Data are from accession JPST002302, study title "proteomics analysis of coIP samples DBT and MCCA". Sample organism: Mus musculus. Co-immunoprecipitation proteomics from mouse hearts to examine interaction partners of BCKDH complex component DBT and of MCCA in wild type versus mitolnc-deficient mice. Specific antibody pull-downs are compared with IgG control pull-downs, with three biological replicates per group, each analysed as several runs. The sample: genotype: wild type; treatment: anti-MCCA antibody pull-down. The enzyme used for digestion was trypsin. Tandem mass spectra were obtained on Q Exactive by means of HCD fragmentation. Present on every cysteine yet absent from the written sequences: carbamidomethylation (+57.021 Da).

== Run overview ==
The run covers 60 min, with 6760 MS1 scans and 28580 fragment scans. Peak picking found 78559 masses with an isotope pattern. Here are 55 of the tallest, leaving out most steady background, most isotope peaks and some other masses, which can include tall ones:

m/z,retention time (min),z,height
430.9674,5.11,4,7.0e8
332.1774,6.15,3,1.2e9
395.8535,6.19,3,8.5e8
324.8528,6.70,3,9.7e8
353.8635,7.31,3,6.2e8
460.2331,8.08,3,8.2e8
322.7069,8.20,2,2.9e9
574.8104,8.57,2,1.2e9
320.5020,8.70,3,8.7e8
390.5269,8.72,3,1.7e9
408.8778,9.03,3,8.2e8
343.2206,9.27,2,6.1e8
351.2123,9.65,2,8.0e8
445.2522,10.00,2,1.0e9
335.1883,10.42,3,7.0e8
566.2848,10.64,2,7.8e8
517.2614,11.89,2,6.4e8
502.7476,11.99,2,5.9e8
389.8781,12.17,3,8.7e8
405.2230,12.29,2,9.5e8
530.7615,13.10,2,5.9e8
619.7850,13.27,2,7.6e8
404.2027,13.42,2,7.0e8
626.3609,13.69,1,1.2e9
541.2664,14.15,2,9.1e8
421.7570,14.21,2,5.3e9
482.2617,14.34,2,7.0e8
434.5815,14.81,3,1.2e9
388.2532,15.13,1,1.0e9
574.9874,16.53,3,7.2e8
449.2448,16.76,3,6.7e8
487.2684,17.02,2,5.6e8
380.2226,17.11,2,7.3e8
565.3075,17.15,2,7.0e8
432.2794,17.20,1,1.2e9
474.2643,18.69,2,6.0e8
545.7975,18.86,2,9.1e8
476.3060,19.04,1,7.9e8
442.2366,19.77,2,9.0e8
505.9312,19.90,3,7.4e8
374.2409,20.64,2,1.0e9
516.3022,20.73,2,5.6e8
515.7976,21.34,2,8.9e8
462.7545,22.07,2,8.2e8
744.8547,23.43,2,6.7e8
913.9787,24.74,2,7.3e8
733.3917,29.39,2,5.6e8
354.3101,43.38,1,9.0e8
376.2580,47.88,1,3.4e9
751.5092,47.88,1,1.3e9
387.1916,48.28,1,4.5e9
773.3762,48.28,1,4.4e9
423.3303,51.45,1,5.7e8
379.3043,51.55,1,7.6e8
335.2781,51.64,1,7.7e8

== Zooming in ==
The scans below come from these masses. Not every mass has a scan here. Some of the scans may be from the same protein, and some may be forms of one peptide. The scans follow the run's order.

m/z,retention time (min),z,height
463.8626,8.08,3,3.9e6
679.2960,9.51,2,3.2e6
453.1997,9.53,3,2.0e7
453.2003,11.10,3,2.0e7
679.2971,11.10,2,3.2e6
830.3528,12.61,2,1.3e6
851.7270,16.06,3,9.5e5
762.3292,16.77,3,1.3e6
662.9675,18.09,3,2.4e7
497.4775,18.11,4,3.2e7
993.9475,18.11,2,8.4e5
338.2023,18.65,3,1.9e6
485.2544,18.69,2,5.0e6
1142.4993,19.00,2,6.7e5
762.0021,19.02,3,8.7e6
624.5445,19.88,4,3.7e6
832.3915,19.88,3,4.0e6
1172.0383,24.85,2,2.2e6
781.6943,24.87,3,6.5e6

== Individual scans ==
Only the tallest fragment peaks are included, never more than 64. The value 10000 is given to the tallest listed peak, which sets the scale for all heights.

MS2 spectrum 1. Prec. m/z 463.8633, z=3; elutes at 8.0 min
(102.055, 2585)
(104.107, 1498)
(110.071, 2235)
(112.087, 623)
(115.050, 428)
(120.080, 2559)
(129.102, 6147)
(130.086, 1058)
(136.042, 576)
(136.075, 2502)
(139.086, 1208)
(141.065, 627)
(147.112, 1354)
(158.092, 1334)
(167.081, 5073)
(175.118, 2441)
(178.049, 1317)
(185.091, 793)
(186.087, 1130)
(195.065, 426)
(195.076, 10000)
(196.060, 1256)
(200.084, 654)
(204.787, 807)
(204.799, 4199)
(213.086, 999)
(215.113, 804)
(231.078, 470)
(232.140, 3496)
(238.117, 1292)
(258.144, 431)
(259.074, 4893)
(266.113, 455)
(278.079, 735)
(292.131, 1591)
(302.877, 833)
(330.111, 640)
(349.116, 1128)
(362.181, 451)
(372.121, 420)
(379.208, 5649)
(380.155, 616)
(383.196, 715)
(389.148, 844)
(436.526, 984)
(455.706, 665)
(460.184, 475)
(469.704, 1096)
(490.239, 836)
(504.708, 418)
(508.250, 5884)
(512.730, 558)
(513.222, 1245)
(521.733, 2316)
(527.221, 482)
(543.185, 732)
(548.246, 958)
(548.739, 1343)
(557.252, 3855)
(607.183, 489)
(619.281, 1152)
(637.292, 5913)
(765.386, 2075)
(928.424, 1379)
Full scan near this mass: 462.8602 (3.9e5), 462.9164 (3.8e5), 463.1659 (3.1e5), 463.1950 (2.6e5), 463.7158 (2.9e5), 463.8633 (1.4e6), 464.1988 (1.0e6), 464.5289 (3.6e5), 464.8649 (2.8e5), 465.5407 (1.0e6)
Fragment matches: y(1) +R = 175.118; y(2) +G = 232.140; y(3) +F = 379.208; y(4) +E = 508.250; y(5) +E = 637.292; y(6) +K = 765.386; y(6)²⁺ = 383.196; y(7) +M(diox) = 928.424; y(8)²⁺ +N = 521.733; y(9)²⁺ +A = 557.252; y(1)-NH3 = 158.092; y(2)-NH3 = 215.113; y(3)-NH3 = 362.181; y(4)-H2O = 490.239; y(5)-H2O = 619.281; y(7)-H2O²⁺ = 455.706; y(8)-H2O²⁺ = 512.730; y(8)-NH3²⁺ = 513.222; y(9)-H2O²⁺ = 548.246; y(9)-NH3²⁺ = 548.739; b(2)-CH4SO = 213.086; b(2)-H2O = 259.074; b(3)-H2O = 330.111; b(5)-H2O = 607.183; a(1) = 102.055; internal AN = 186.087; internal KE = 258.144; internal NM(diox) = 278.079; internal M(diox)K = 292.131; internal ANM(diox) = 349.116; immonium R-NH3 = 112.087; immonium F = 120.080
Call: EM(ox)ANM(diox)KEEFGR
Probability correct: 0.90
From: Myosin-6 (Myh6, Q02566)

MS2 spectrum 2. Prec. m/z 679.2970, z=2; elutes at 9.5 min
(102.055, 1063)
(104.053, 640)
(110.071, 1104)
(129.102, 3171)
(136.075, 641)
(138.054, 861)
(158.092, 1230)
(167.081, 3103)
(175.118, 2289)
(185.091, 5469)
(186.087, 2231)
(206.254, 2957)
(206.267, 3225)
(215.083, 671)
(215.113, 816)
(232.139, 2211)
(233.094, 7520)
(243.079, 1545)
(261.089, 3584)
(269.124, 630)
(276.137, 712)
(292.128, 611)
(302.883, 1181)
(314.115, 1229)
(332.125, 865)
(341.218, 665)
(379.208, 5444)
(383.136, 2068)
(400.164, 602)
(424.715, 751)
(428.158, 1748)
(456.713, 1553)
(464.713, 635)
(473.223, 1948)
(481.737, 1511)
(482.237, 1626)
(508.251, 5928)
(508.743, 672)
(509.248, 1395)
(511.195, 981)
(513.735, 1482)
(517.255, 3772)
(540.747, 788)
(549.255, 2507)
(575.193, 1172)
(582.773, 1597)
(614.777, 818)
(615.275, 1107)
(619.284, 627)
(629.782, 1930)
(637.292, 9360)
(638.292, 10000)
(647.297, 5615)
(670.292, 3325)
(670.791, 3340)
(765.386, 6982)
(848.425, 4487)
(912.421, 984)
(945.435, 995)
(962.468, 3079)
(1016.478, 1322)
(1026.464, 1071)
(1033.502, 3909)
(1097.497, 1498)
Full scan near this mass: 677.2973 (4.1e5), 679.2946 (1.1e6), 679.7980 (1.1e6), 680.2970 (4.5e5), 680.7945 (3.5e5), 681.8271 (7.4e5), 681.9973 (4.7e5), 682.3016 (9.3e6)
Against scan 1, the neutral mass is about 31.99 Da lighter. Shared peaks include scan 1's y(1), y(2), y(3), y(4), y(5) and y(6).
Fragment matches: y(1) +R = 175.118; y(2) +G = 232.139; y(3) +F = 379.208; y(4) +E = 508.251; y(5) +E = 637.292; y(6) +K = 765.386; y(7) +M(ox) = 912.421; y(7)²⁺ = 456.713; y(8) +N = 1026.464; y(8)²⁺ = 513.735; y(9) +A = 1097.497; y(9)²⁺ = 549.255; y(10)²⁺ +M = 614.777; b(2) +EM = 261.089; b(3) +A = 332.125; y(1)-NH3 = 158.092; y(2)-NH3 = 215.113; y(5)-H2O = 619.284; y(7)-CH4SO = 848.425; y(7)-CH4SO²⁺ = 424.715; y(8)-CH4SO = 962.468; y(8)-CH4SO²⁺ = 481.737; y(9)-CH4SO = 1033.502; y(9)-CH4SO²⁺ = 517.255; y(10)-CH4SO²⁺ = 582.773; b(2)-H2O = 243.079; b(3)-H2O = 314.115; b(4)-H2O = 428.158; b(5)-H2O = 575.193; a(1) = 102.055; a(2) = 233.094; precursor-CH4SO²⁺ = 647.297; precursor-H2O²⁺ = 670.292; internal AN = 186.087; internal M(ox)K = 276.137; immonium M = 104.053; y(8)-CH4SO²⁺ 13C = 482.237; y(10)²⁺ 13C = 615.275; precursor-H2O²⁺ 13C = 670.791
Call: EMANM(ox)KEEFGR
Probability correct: 0.99
From: Myosin-6 (Myh6, Q02566)

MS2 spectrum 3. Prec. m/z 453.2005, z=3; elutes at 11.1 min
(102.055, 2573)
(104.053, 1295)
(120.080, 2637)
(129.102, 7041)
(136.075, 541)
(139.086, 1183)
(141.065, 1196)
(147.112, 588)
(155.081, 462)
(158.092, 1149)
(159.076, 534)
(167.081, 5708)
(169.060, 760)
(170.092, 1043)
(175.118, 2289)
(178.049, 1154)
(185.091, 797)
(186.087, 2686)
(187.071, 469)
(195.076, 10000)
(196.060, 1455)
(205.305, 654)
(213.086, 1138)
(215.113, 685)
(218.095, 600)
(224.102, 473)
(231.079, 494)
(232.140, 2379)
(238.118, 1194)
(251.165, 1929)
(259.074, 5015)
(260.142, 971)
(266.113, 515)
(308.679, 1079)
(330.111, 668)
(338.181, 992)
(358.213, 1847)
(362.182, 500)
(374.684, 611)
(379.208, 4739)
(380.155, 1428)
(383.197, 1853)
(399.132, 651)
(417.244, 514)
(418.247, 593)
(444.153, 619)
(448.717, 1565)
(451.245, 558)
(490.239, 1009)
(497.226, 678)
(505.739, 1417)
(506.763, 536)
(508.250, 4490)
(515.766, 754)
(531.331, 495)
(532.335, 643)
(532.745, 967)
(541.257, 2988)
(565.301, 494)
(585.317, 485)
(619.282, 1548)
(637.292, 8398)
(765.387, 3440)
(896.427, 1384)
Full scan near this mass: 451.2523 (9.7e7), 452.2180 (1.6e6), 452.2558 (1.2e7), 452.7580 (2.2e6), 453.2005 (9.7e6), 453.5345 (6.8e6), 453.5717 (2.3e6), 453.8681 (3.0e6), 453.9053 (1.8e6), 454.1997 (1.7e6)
Same neutral mass as scan 2, in a different charge state, but 2 min later. A modification may sit on another residue here, which would move the fragments between the two sites. Shared peaks include scan 2's y(1), y(2), y(3), y(4), y(5) and y(6).
Fragment matches: y(1) +R = 175.118; y(2) +G = 232.140; y(3) +F = 379.208; y(4) +E = 508.250; y(5) +E = 637.292; y(6) +K = 765.387; y(6)²⁺ = 383.197; y(7) +M = 896.427; y(7)²⁺ = 448.717; y(8)²⁺ +N = 505.739; y(9)²⁺ +A = 541.257; y(1)-NH3 = 158.092; y(2)-NH3 = 215.113; y(3)-NH3 = 362.182; y(4)-H2O = 490.239; y(5)-H2O = 619.282; y(6)-NH3²⁺ = 374.684; y(8)-NH3²⁺ = 497.226; y(9)-NH3²⁺ = 532.745; b(2)-CH4SO = 213.086; b(2)-H2O = 259.074; b(3)-H2O = 330.111; b(4)-H2O = 444.153; a(1) = 102.055; internal AN = 186.087; internal MK = 260.142; immonium M = 104.053; immonium F = 120.080
Call: EM(ox)ANMKEEFGR
Probability correct: 0.99
From: Myosin-6 (Myh6, Q02566)

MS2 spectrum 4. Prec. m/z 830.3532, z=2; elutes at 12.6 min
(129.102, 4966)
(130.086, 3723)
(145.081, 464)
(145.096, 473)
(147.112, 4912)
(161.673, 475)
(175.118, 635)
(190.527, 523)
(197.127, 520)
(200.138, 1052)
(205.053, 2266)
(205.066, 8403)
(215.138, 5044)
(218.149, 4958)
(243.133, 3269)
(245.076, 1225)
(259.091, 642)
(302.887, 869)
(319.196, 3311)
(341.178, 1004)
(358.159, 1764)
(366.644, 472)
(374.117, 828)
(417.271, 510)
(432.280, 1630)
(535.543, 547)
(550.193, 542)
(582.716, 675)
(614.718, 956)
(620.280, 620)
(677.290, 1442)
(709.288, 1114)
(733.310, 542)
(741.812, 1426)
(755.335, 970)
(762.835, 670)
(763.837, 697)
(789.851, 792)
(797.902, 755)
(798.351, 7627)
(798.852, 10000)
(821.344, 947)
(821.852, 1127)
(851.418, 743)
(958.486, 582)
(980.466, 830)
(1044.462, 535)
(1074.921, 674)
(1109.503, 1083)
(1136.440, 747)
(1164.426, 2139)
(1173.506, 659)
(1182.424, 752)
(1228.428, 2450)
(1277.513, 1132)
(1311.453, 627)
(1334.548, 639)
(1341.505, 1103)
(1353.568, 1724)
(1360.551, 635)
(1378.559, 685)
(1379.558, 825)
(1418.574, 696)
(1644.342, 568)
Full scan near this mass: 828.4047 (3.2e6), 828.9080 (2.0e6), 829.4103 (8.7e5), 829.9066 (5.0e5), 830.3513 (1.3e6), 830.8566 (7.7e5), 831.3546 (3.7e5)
Fragment matches: y(1) +K = 147.112; y(2) +A = 218.149; y(3) +T = 319.196; y(4) +L = 432.280; y(9) = 1044.462; y(10) +E = 1173.506; y(12)²⁺ +DE = 709.288; b(2) +LE = 243.133; b(3) +D = 358.159; b(10) = 1228.428; b(11) +L = 1341.505; y(1)-H2O = 129.102; y(1)-NH3 = 130.086; y(2)-H2O = 200.138; y(9)-CH4SO = 980.466; y(10)-CH4SO = 1109.503; y(12)-CH4SO = 1353.568; y(12)-CH4SO²⁺ = 677.290; b(10)-CH4SO = 1164.426; b(11)-CH4SO = 1277.513; b(12)-CH4SO = 1378.559; a(2) = 215.138; precursor-CH4SO²⁺ = 798.351; precursor-H2O²⁺ = 821.344; internal EDE = 374.117; precursor-CH4SO²⁺ 13C = 798.852; precursor-H2O²⁺ 13C = 821.852; b(12)-CH4SO 13C = 1379.558
Call: LEDEEEM(ox)NAELTAK with a sodium ion in place of a proton (+21.982 Da) (unlocalised)
Probability correct: 0.90
From: Myosin-6 (Myh6, Q02566) (or a close relative)

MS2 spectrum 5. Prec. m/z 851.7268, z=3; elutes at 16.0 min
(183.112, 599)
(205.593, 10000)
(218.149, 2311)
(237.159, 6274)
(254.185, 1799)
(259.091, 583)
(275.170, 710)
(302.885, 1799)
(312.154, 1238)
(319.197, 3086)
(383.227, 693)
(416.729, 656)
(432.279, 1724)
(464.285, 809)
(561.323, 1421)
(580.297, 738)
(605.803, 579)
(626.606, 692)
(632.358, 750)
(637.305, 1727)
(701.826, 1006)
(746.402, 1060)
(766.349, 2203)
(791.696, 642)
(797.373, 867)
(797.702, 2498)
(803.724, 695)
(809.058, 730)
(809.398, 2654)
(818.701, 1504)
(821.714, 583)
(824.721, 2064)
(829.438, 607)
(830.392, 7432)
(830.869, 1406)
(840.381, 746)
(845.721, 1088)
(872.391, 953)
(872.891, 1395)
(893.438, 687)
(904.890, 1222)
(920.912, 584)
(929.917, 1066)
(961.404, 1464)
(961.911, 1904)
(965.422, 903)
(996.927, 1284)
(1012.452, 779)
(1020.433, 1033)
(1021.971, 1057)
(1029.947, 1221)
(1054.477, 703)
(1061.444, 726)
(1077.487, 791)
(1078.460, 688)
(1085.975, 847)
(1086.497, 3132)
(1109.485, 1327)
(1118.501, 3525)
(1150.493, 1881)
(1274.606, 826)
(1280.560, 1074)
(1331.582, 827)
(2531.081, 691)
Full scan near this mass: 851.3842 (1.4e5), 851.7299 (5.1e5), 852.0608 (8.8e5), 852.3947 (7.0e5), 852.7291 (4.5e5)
Compared with scan 4, this peptide measures about 893.47 Da heavier. Recurring here: that scan's y(2), y(3) and y(4).
Fragment matches: y(2) +AK = 218.149; y(3) +T = 319.197; y(4) +L = 432.279; y(5) +E = 561.323; y(6) +A = 632.358; y(7) +N = 746.402; y(8) +M(ox) = 893.438; y(11) +EEE = 1280.560; y(17)²⁺ = 1012.452; b(10)²⁺ = 637.305; b(11)²⁺ +E = 701.826; b(12)²⁺ +E = 766.349; b(13)²⁺ +E = 830.869; b(15)²⁺ +M(ox)N = 961.404; b(16)²⁺ +A = 996.927; b(17)²⁺ +E = 1061.444; y(8)-CH4SO = 829.438; y(12)-CH4SO = 1331.582; b(18)-NH3²⁺ = 1109.485; precursor-CH4SO³⁺ = 830.392; precursor-H2O³⁺ = 845.721; b(15)²⁺ 13C = 961.911
Call: (ac)-VKEMTERLEDEEEM(ox)NAELTAK
Probability correct: 0.75
From: Myosin-6 (Myh6, Q02566) (or a close relative), if the peptide is right

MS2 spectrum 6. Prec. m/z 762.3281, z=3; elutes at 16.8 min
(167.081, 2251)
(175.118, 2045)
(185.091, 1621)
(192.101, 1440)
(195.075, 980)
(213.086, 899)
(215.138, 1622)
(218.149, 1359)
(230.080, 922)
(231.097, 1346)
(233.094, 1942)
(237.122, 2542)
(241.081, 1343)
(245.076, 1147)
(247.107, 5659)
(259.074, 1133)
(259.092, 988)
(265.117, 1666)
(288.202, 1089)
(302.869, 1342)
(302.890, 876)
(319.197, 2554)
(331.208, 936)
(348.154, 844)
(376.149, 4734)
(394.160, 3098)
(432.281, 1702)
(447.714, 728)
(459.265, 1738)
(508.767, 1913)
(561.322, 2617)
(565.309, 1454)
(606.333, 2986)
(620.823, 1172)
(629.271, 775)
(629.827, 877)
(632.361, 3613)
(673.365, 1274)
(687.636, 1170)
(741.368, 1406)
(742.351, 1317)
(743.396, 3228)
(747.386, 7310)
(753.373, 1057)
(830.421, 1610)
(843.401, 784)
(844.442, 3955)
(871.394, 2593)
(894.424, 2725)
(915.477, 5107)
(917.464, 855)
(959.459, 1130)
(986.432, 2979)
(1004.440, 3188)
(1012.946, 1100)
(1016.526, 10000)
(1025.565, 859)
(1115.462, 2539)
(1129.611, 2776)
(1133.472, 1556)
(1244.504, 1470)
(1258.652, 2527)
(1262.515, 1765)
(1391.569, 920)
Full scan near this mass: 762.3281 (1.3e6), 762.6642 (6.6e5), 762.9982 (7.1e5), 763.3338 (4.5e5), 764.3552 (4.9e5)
Compared with scan 4, the neutral mass is about 625.27 Da heavier. The peaks in common include scan 4's y(2), y(3) and y(4).
Fragment matches: y(2) +AK = 218.149; y(3) +T = 319.197; y(4) +L = 432.281; y(5) +E = 561.322; y(6) +A = 632.361; y(7) +N(deam) = 747.386; y(8) +M(ox) = 894.424; y(8)²⁺ = 447.714; y(17)²⁺ = 1012.946; b(8) = 1004.440; b(9) +E = 1133.472; b(10) +E = 1262.515; b(11) +E = 1391.569; y(8)-CH4SO = 830.421; y(9)-CH4SO = 959.459; b(5)-H2O = 629.271; b(6)-H2O = 742.351; b(7)-H2O = 871.394; b(9)-H2O = 1115.462; b(10)-H2O = 1244.504; a(2) = 233.094
Call: EMTERLEDEEEM(ox)N(deam)AELTAK
Probability correct: 0.99
From: Myosin-6 (Myh6, Q02566) (or a close relative)

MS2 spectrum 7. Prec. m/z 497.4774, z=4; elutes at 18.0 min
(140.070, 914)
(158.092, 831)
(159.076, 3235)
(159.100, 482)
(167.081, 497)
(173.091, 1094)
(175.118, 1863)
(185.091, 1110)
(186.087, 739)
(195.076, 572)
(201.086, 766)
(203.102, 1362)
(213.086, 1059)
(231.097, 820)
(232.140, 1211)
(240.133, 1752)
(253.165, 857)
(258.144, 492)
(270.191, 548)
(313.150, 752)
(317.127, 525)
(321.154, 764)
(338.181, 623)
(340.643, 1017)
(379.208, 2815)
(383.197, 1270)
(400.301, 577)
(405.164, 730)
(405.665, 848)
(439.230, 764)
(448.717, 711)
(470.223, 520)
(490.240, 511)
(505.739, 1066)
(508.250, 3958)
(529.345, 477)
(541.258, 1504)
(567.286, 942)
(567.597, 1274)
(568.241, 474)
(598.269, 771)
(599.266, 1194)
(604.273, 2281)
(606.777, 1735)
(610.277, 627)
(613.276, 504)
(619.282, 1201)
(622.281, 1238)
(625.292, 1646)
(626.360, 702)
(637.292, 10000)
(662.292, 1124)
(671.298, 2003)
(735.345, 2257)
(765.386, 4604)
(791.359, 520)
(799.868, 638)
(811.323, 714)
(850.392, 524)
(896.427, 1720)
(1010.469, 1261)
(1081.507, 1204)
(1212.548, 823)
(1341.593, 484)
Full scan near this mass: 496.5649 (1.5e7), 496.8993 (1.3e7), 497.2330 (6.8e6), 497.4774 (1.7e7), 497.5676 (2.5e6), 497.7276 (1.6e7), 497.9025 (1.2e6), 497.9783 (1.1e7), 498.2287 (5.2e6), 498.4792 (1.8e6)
Relative to scan 3, the neutral mass is about 629.30 Da heavier. Shared peaks include scan 3's y(4), y(5), y(6), y(6)²⁺, y(7), y(7)²⁺, y(8)²⁺ and y(9)²⁺.
Fragment matches: y(1) +R = 175.118; y(2) +G = 232.140; y(3) +F = 379.208; y(4) +E = 508.250; y(5) +E = 637.292; y(6) +K = 765.386; y(6)²⁺ = 383.197; y(7) +M = 896.427; y(7)²⁺ = 448.717; y(8) +N = 1010.469; y(8)²⁺ = 505.739; y(9) +A = 1081.507; y(9)²⁺ = 541.258; y(10) +M = 1212.548; y(10)²⁺ = 606.777; y(11) +E = 1341.593; y(11)²⁺ = 671.298; y(12)²⁺ +K = 735.345; y(13)²⁺ +E = 799.868; y(14)²⁺ +T = 850.392; y(15)³⁺ +E = 610.277; b(2) +SA = 159.076; y(1)-NH3 = 158.092; y(4)-H2O = 490.240; y(5)-H2O = 619.282; y(10)-NH3²⁺ = 598.269; y(11)-H2O²⁺ = 662.292; y(13)-NH3²⁺ = 791.359; internal AE-CO = 173.091; internal AN = 186.087; internal AE = 201.086; internal ET-CO = 203.102; internal ET-H2O = 213.086; internal ET = 231.097; internal EK-H2O = 240.133; internal EK = 258.144; internal MAN = 317.127
Call: SAETEKEMANMKEEFGR
Probability correct: 0.99
From: Myosin-6 (Myh6, Q02566)

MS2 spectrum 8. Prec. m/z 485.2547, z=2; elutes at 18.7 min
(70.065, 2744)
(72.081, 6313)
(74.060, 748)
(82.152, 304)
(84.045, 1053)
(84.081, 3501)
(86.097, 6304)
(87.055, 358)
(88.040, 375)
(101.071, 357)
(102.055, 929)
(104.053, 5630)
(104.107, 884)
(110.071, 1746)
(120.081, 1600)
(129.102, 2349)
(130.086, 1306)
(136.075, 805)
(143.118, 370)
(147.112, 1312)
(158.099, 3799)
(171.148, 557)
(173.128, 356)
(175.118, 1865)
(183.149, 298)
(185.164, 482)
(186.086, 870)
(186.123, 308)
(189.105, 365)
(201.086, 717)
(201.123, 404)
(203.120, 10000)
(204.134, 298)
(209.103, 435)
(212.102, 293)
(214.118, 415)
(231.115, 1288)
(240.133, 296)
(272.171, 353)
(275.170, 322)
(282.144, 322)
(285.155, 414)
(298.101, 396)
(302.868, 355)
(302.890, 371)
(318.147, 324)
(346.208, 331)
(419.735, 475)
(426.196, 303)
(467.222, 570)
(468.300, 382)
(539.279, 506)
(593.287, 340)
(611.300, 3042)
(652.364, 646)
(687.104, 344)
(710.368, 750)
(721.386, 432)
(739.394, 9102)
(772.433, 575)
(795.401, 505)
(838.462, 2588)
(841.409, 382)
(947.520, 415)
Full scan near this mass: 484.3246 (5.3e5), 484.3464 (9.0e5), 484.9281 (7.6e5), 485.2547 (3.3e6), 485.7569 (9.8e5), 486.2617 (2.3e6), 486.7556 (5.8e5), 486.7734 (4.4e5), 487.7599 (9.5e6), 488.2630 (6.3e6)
Fragment matches: y(1) +K = 147.112; y(3) +QE(na) = 426.196; y(4) +L = 539.279; y(5) +L = 652.364; y(6) +S = 739.394; y(7) +V = 838.462; y(7)²⁺ = 419.735; b(2) +MV = 231.115; b(3) +S = 318.147; y(1)-H2O = 129.102; y(1)-NH3 = 130.086; y(6)-H2O = 721.386; a(2) = 203.120; internal SL-CO = 173.128; internal SL = 201.123; immonium V = 72.081; immonium Q-NH3 = 84.045; immonium K-NH3 = 84.081; immonium L/I = 86.097; immonium Q = 101.071; immonium M = 104.053
Call: MVSLLQEK with a sodium ion in place of a proton (+21.982 Da) (unlocalised)
Probability correct: 0.90
From: Myosin-6 (Myh6, Q02566) (or a close relative)

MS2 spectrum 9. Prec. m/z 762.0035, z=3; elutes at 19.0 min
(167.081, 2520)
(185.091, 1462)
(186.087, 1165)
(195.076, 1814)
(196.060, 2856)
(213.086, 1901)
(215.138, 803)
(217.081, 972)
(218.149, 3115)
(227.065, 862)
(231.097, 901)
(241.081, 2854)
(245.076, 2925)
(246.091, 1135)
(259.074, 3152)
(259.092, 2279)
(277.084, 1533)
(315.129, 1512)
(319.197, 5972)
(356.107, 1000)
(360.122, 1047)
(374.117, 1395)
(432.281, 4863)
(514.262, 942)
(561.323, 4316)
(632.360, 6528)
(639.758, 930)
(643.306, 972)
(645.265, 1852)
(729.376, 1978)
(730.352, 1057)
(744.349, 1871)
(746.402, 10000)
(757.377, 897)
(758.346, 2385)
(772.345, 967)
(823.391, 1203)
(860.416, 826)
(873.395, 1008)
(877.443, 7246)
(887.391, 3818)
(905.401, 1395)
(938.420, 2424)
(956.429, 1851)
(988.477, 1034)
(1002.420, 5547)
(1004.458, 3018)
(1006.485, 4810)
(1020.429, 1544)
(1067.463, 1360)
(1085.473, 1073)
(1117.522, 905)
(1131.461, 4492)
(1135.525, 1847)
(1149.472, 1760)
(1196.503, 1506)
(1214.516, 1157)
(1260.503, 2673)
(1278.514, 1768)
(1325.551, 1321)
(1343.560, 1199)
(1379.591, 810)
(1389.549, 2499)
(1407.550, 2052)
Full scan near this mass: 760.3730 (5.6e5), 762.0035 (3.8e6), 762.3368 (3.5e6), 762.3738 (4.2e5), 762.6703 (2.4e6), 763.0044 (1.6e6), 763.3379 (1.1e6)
Against scan 6, the neutral mass is about 0.97 Da lighter. The peaks in common include that scan's y(2), y(3), y(4), y(5) and y(6). Shifted by that mass: that scan's y(7) to 746.402.
Fragment matches: y(2) +AK = 218.149; y(3) +T = 319.197; y(4) +L = 432.281; y(5) +E = 561.323; y(6) +A = 632.360; y(7) +N = 746.402; y(8) +M = 877.443; y(9) +E = 1006.485; y(10) +E = 1135.525; y(12) +DE = 1379.591; y(17)²⁺ = 1004.458; b(2) +EM(ox) = 277.084; b(7) = 905.401; b(8) +D = 1020.429; b(9) +E = 1149.472; b(10) +E = 1278.514; b(10)²⁺ = 639.758; b(11) +E = 1407.550; y(7)-NH3 = 729.376; y(8)-NH3 = 860.416; y(9)-H2O = 988.477; y(10)-H2O = 1117.522; b(2)-CH4SO = 213.086; b(2)-H2O = 259.074; b(3)-H2O = 360.122; b(5)-H2O = 645.265; b(6)-H2O = 758.346; b(7)-H2O = 887.391; b(8)-CH4SO = 956.429; b(8)-H2O = 1002.420; b(9)-CH4SO = 1085.473; b(9)-H2O = 1131.461; b(10)-CH4SO = 1214.516; b(10)-H2O = 1260.503; b(11)-CH4SO = 1343.560; b(11)-H2O = 1389.549; internal NA = 186.087; internal LT = 215.138; internal ED-CO = 217.081; internal ED-H2O = 227.065; internal TE = 231.097; internal EE-H2O = 241.081; internal ED = 245.076; internal MN = 246.091; internal EE = 259.092; internal NAE = 315.129; internal EDE-H2O = 356.107; internal EDE = 374.117; internal RLED = 514.262
Call: EM(ox)TERLEDEEEMNAELTAK
Probability correct: 0.99
From: Myosin-6 (Myh6, Q02566) (or a close relative)

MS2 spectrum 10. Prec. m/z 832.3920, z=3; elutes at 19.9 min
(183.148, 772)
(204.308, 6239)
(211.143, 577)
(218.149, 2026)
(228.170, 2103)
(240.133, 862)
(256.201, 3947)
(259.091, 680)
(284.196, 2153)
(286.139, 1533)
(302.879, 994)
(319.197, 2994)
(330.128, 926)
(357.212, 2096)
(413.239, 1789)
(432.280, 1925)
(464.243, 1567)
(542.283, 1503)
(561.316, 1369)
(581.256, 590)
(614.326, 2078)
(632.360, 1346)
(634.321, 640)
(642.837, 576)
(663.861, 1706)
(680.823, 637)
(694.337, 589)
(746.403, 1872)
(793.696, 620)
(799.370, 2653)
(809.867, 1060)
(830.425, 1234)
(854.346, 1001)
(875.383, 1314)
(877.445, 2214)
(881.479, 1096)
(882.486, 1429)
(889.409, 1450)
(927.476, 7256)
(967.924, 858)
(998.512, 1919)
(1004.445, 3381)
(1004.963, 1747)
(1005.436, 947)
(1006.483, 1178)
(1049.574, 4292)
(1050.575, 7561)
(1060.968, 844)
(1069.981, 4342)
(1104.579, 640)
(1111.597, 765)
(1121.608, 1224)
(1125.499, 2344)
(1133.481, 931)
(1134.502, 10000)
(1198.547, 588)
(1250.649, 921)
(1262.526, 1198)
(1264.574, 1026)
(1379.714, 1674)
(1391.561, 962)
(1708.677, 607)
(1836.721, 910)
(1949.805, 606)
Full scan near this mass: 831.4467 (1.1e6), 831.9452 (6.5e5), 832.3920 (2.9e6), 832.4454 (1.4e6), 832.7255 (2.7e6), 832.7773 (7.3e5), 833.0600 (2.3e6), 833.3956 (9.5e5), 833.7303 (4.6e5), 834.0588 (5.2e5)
Compared with scan 9, this peptide measures about 211.17 Da heavier. The peaks in common include scan 9's y(2), y(3), y(4), y(5), y(6), y(7), y(8) and y(9).
Fragment matches: y(2) +AK = 218.149; y(3) +T = 319.197; y(4) +L = 432.280; y(5) +E = 561.316; y(6) +A = 632.360; y(7) +N = 746.403; y(8) +M = 877.445; y(9) +E = 1006.483; y(11) +EE = 1264.574; y(15)²⁺ = 889.409; y(18)²⁺ +MTE = 1069.981; y(19)²⁺ +E = 1134.502; y(20)²⁺ +K = 1198.547; y(20)³⁺ = 799.370; b(2) +VK = 228.170; b(3) +E = 357.212; b(11)²⁺ = 680.823; b(13)²⁺ +EE = 809.867; b(14)²⁺ +M = 875.383; b(16)²⁺ +NA = 967.924; y(18)-H2O²⁺ = 1060.968; y(19)-H2O²⁺ = 1125.499; b(2)-NH3 = 211.143
Call: VKEMTERLEDEEEMNAELTAK
Probability correct: 0.99
From: Myosin-6 (Myh6, Q02566) (or a close relative)

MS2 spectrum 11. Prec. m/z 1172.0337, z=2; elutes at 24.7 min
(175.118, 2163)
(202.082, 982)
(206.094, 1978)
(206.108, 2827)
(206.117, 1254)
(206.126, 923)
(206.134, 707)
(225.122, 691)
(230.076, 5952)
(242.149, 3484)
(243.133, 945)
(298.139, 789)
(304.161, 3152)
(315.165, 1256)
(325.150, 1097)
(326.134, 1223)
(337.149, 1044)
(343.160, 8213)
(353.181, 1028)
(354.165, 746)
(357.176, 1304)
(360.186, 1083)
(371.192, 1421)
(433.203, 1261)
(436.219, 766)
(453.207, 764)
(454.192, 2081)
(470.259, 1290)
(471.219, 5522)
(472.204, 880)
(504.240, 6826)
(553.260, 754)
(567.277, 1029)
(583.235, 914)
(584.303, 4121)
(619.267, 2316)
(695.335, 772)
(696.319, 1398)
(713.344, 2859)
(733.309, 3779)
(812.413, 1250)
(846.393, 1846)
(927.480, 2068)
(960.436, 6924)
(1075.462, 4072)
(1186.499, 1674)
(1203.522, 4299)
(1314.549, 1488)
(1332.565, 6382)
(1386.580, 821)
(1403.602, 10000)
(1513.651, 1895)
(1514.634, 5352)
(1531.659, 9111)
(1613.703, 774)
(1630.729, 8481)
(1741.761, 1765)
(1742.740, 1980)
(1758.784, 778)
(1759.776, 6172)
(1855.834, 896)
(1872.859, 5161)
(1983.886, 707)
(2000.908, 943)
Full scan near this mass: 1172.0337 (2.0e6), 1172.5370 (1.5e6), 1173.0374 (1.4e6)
Fragment matches: y(1) +R = 175.118; y(2) +E = 304.161; y(3) +E = 433.203; y(4) +A = 504.240; y(5) +D = 619.267; y(6) +N = 733.309; y(7) +L = 846.393; y(8) +N = 960.436; y(9) +D = 1075.462; y(10) +Q = 1203.522; y(11) +E = 1332.565; y(12) +A = 1403.602; y(13) +Q = 1531.659; y(14) +V = 1630.729; y(15) +Q(deam) = 1759.776; y(16) +L = 1872.859; y(17) +Q = 2000.908; b(2) +ND = 230.076; b(3) +L = 343.160; b(4) +Q = 471.219; b(5) +L = 584.303; b(6) +Q(deam) = 713.344; b(7) +V = 812.413; y(10)-NH3 = 1186.499; y(11)-H2O = 1314.549; y(12)-NH3 = 1386.580; y(13)-H2O = 1513.651; y(13)-NH3 = 1514.634; y(14)-NH3 = 1613.703; y(15)-H2O = 1741.761; y(15)-NH3 = 1742.740; y(16)-NH3 = 1855.834; y(17)-NH3 = 1983.886; b(3)-H2O = 325.150; b(3)-NH3 = 326.134; b(4)-H2O = 453.207; b(4)-NH3 = 454.192; b(5)-NH3 = 567.277; b(6)-H2O = 695.335; b(6)-NH3 = 696.319; a(2) = 202.082; a(3) = 315.165; internal LQ = 242.149; internal LQ(deam) = 243.133; internal DLQ = 357.176; internal QLQ(deam) = 371.192; internal DLQL = 470.259
Call: NDLQLQ(deam)VQAEQDNLNDAEER
Probability correct: 0.99
From: Myosin-6 (Myh6, Q02566)

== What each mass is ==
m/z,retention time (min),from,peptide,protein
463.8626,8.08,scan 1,EM(ox)ANM(diox)KEEFGR,Myh6
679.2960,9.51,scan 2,EMANM(ox)KEEFGR,Myh6
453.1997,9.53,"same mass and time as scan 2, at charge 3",EMANM(ox)KEEFGR,Myh6
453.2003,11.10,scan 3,EM(ox)ANMKEEFGR,Myh6
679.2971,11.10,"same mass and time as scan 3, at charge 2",EM(ox)ANMKEEFGR,Myh6
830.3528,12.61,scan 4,LEDEEEM(ox)NAELTAK with a sodium ion in place of a proton (+21.982 Da); the site is not settled,Myh6 (or a close relative)
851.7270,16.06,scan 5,(ac)-VKEMTERLEDEEEM(ox)NAELTAK (uncertain),"Myh6 (or a close relative), if the peptide is right"
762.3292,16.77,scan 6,EMTERLEDEEEM(ox)N(deam)AELTAK,Myh6 (or a close relative)
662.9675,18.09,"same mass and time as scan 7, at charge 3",SAETEKEMANMKEEFGR,Myh6
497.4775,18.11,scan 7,SAETEKEMANMKEEFGR,Myh6
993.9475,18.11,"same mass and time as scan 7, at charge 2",SAETEKEMANMKEEFGR,Myh6
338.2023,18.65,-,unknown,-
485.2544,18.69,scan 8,MVSLLQEK + a sodium ion in place of a proton (+21.982 Da) (site open),Myh6 (or a close relative)
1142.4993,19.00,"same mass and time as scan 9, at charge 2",EM(ox)TERLEDEEEMNAELTAK,Myh6 (or a close relative)
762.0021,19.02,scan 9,EM(ox)TERLEDEEEMNAELTAK,Myh6 (or a close relative)
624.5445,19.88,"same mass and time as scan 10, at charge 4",VKEMTERLEDEEEMNAELTAK,Myh6 (or a close relative)
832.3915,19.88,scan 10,VKEMTERLEDEEEMNAELTAK,Myh6 (or a close relative)
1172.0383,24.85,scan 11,NDLQLQ(deam)VQAEQDNLNDAEER,Myh6
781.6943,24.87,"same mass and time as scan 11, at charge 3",NDLQLQ(deam)VQAEQDNLNDAEER,Myh6

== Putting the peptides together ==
- Scans 1, 2, 3, 4, 6, 7, 8, 9, 10 and 11: 7 peptides of Myosin-6 (Myh6, Q02566). These scans cover residues 844-860, 879-906 and 921-941 of its 1938 residues. 4 of the peptides could also come from a close relative. Scan 5 may belong here too.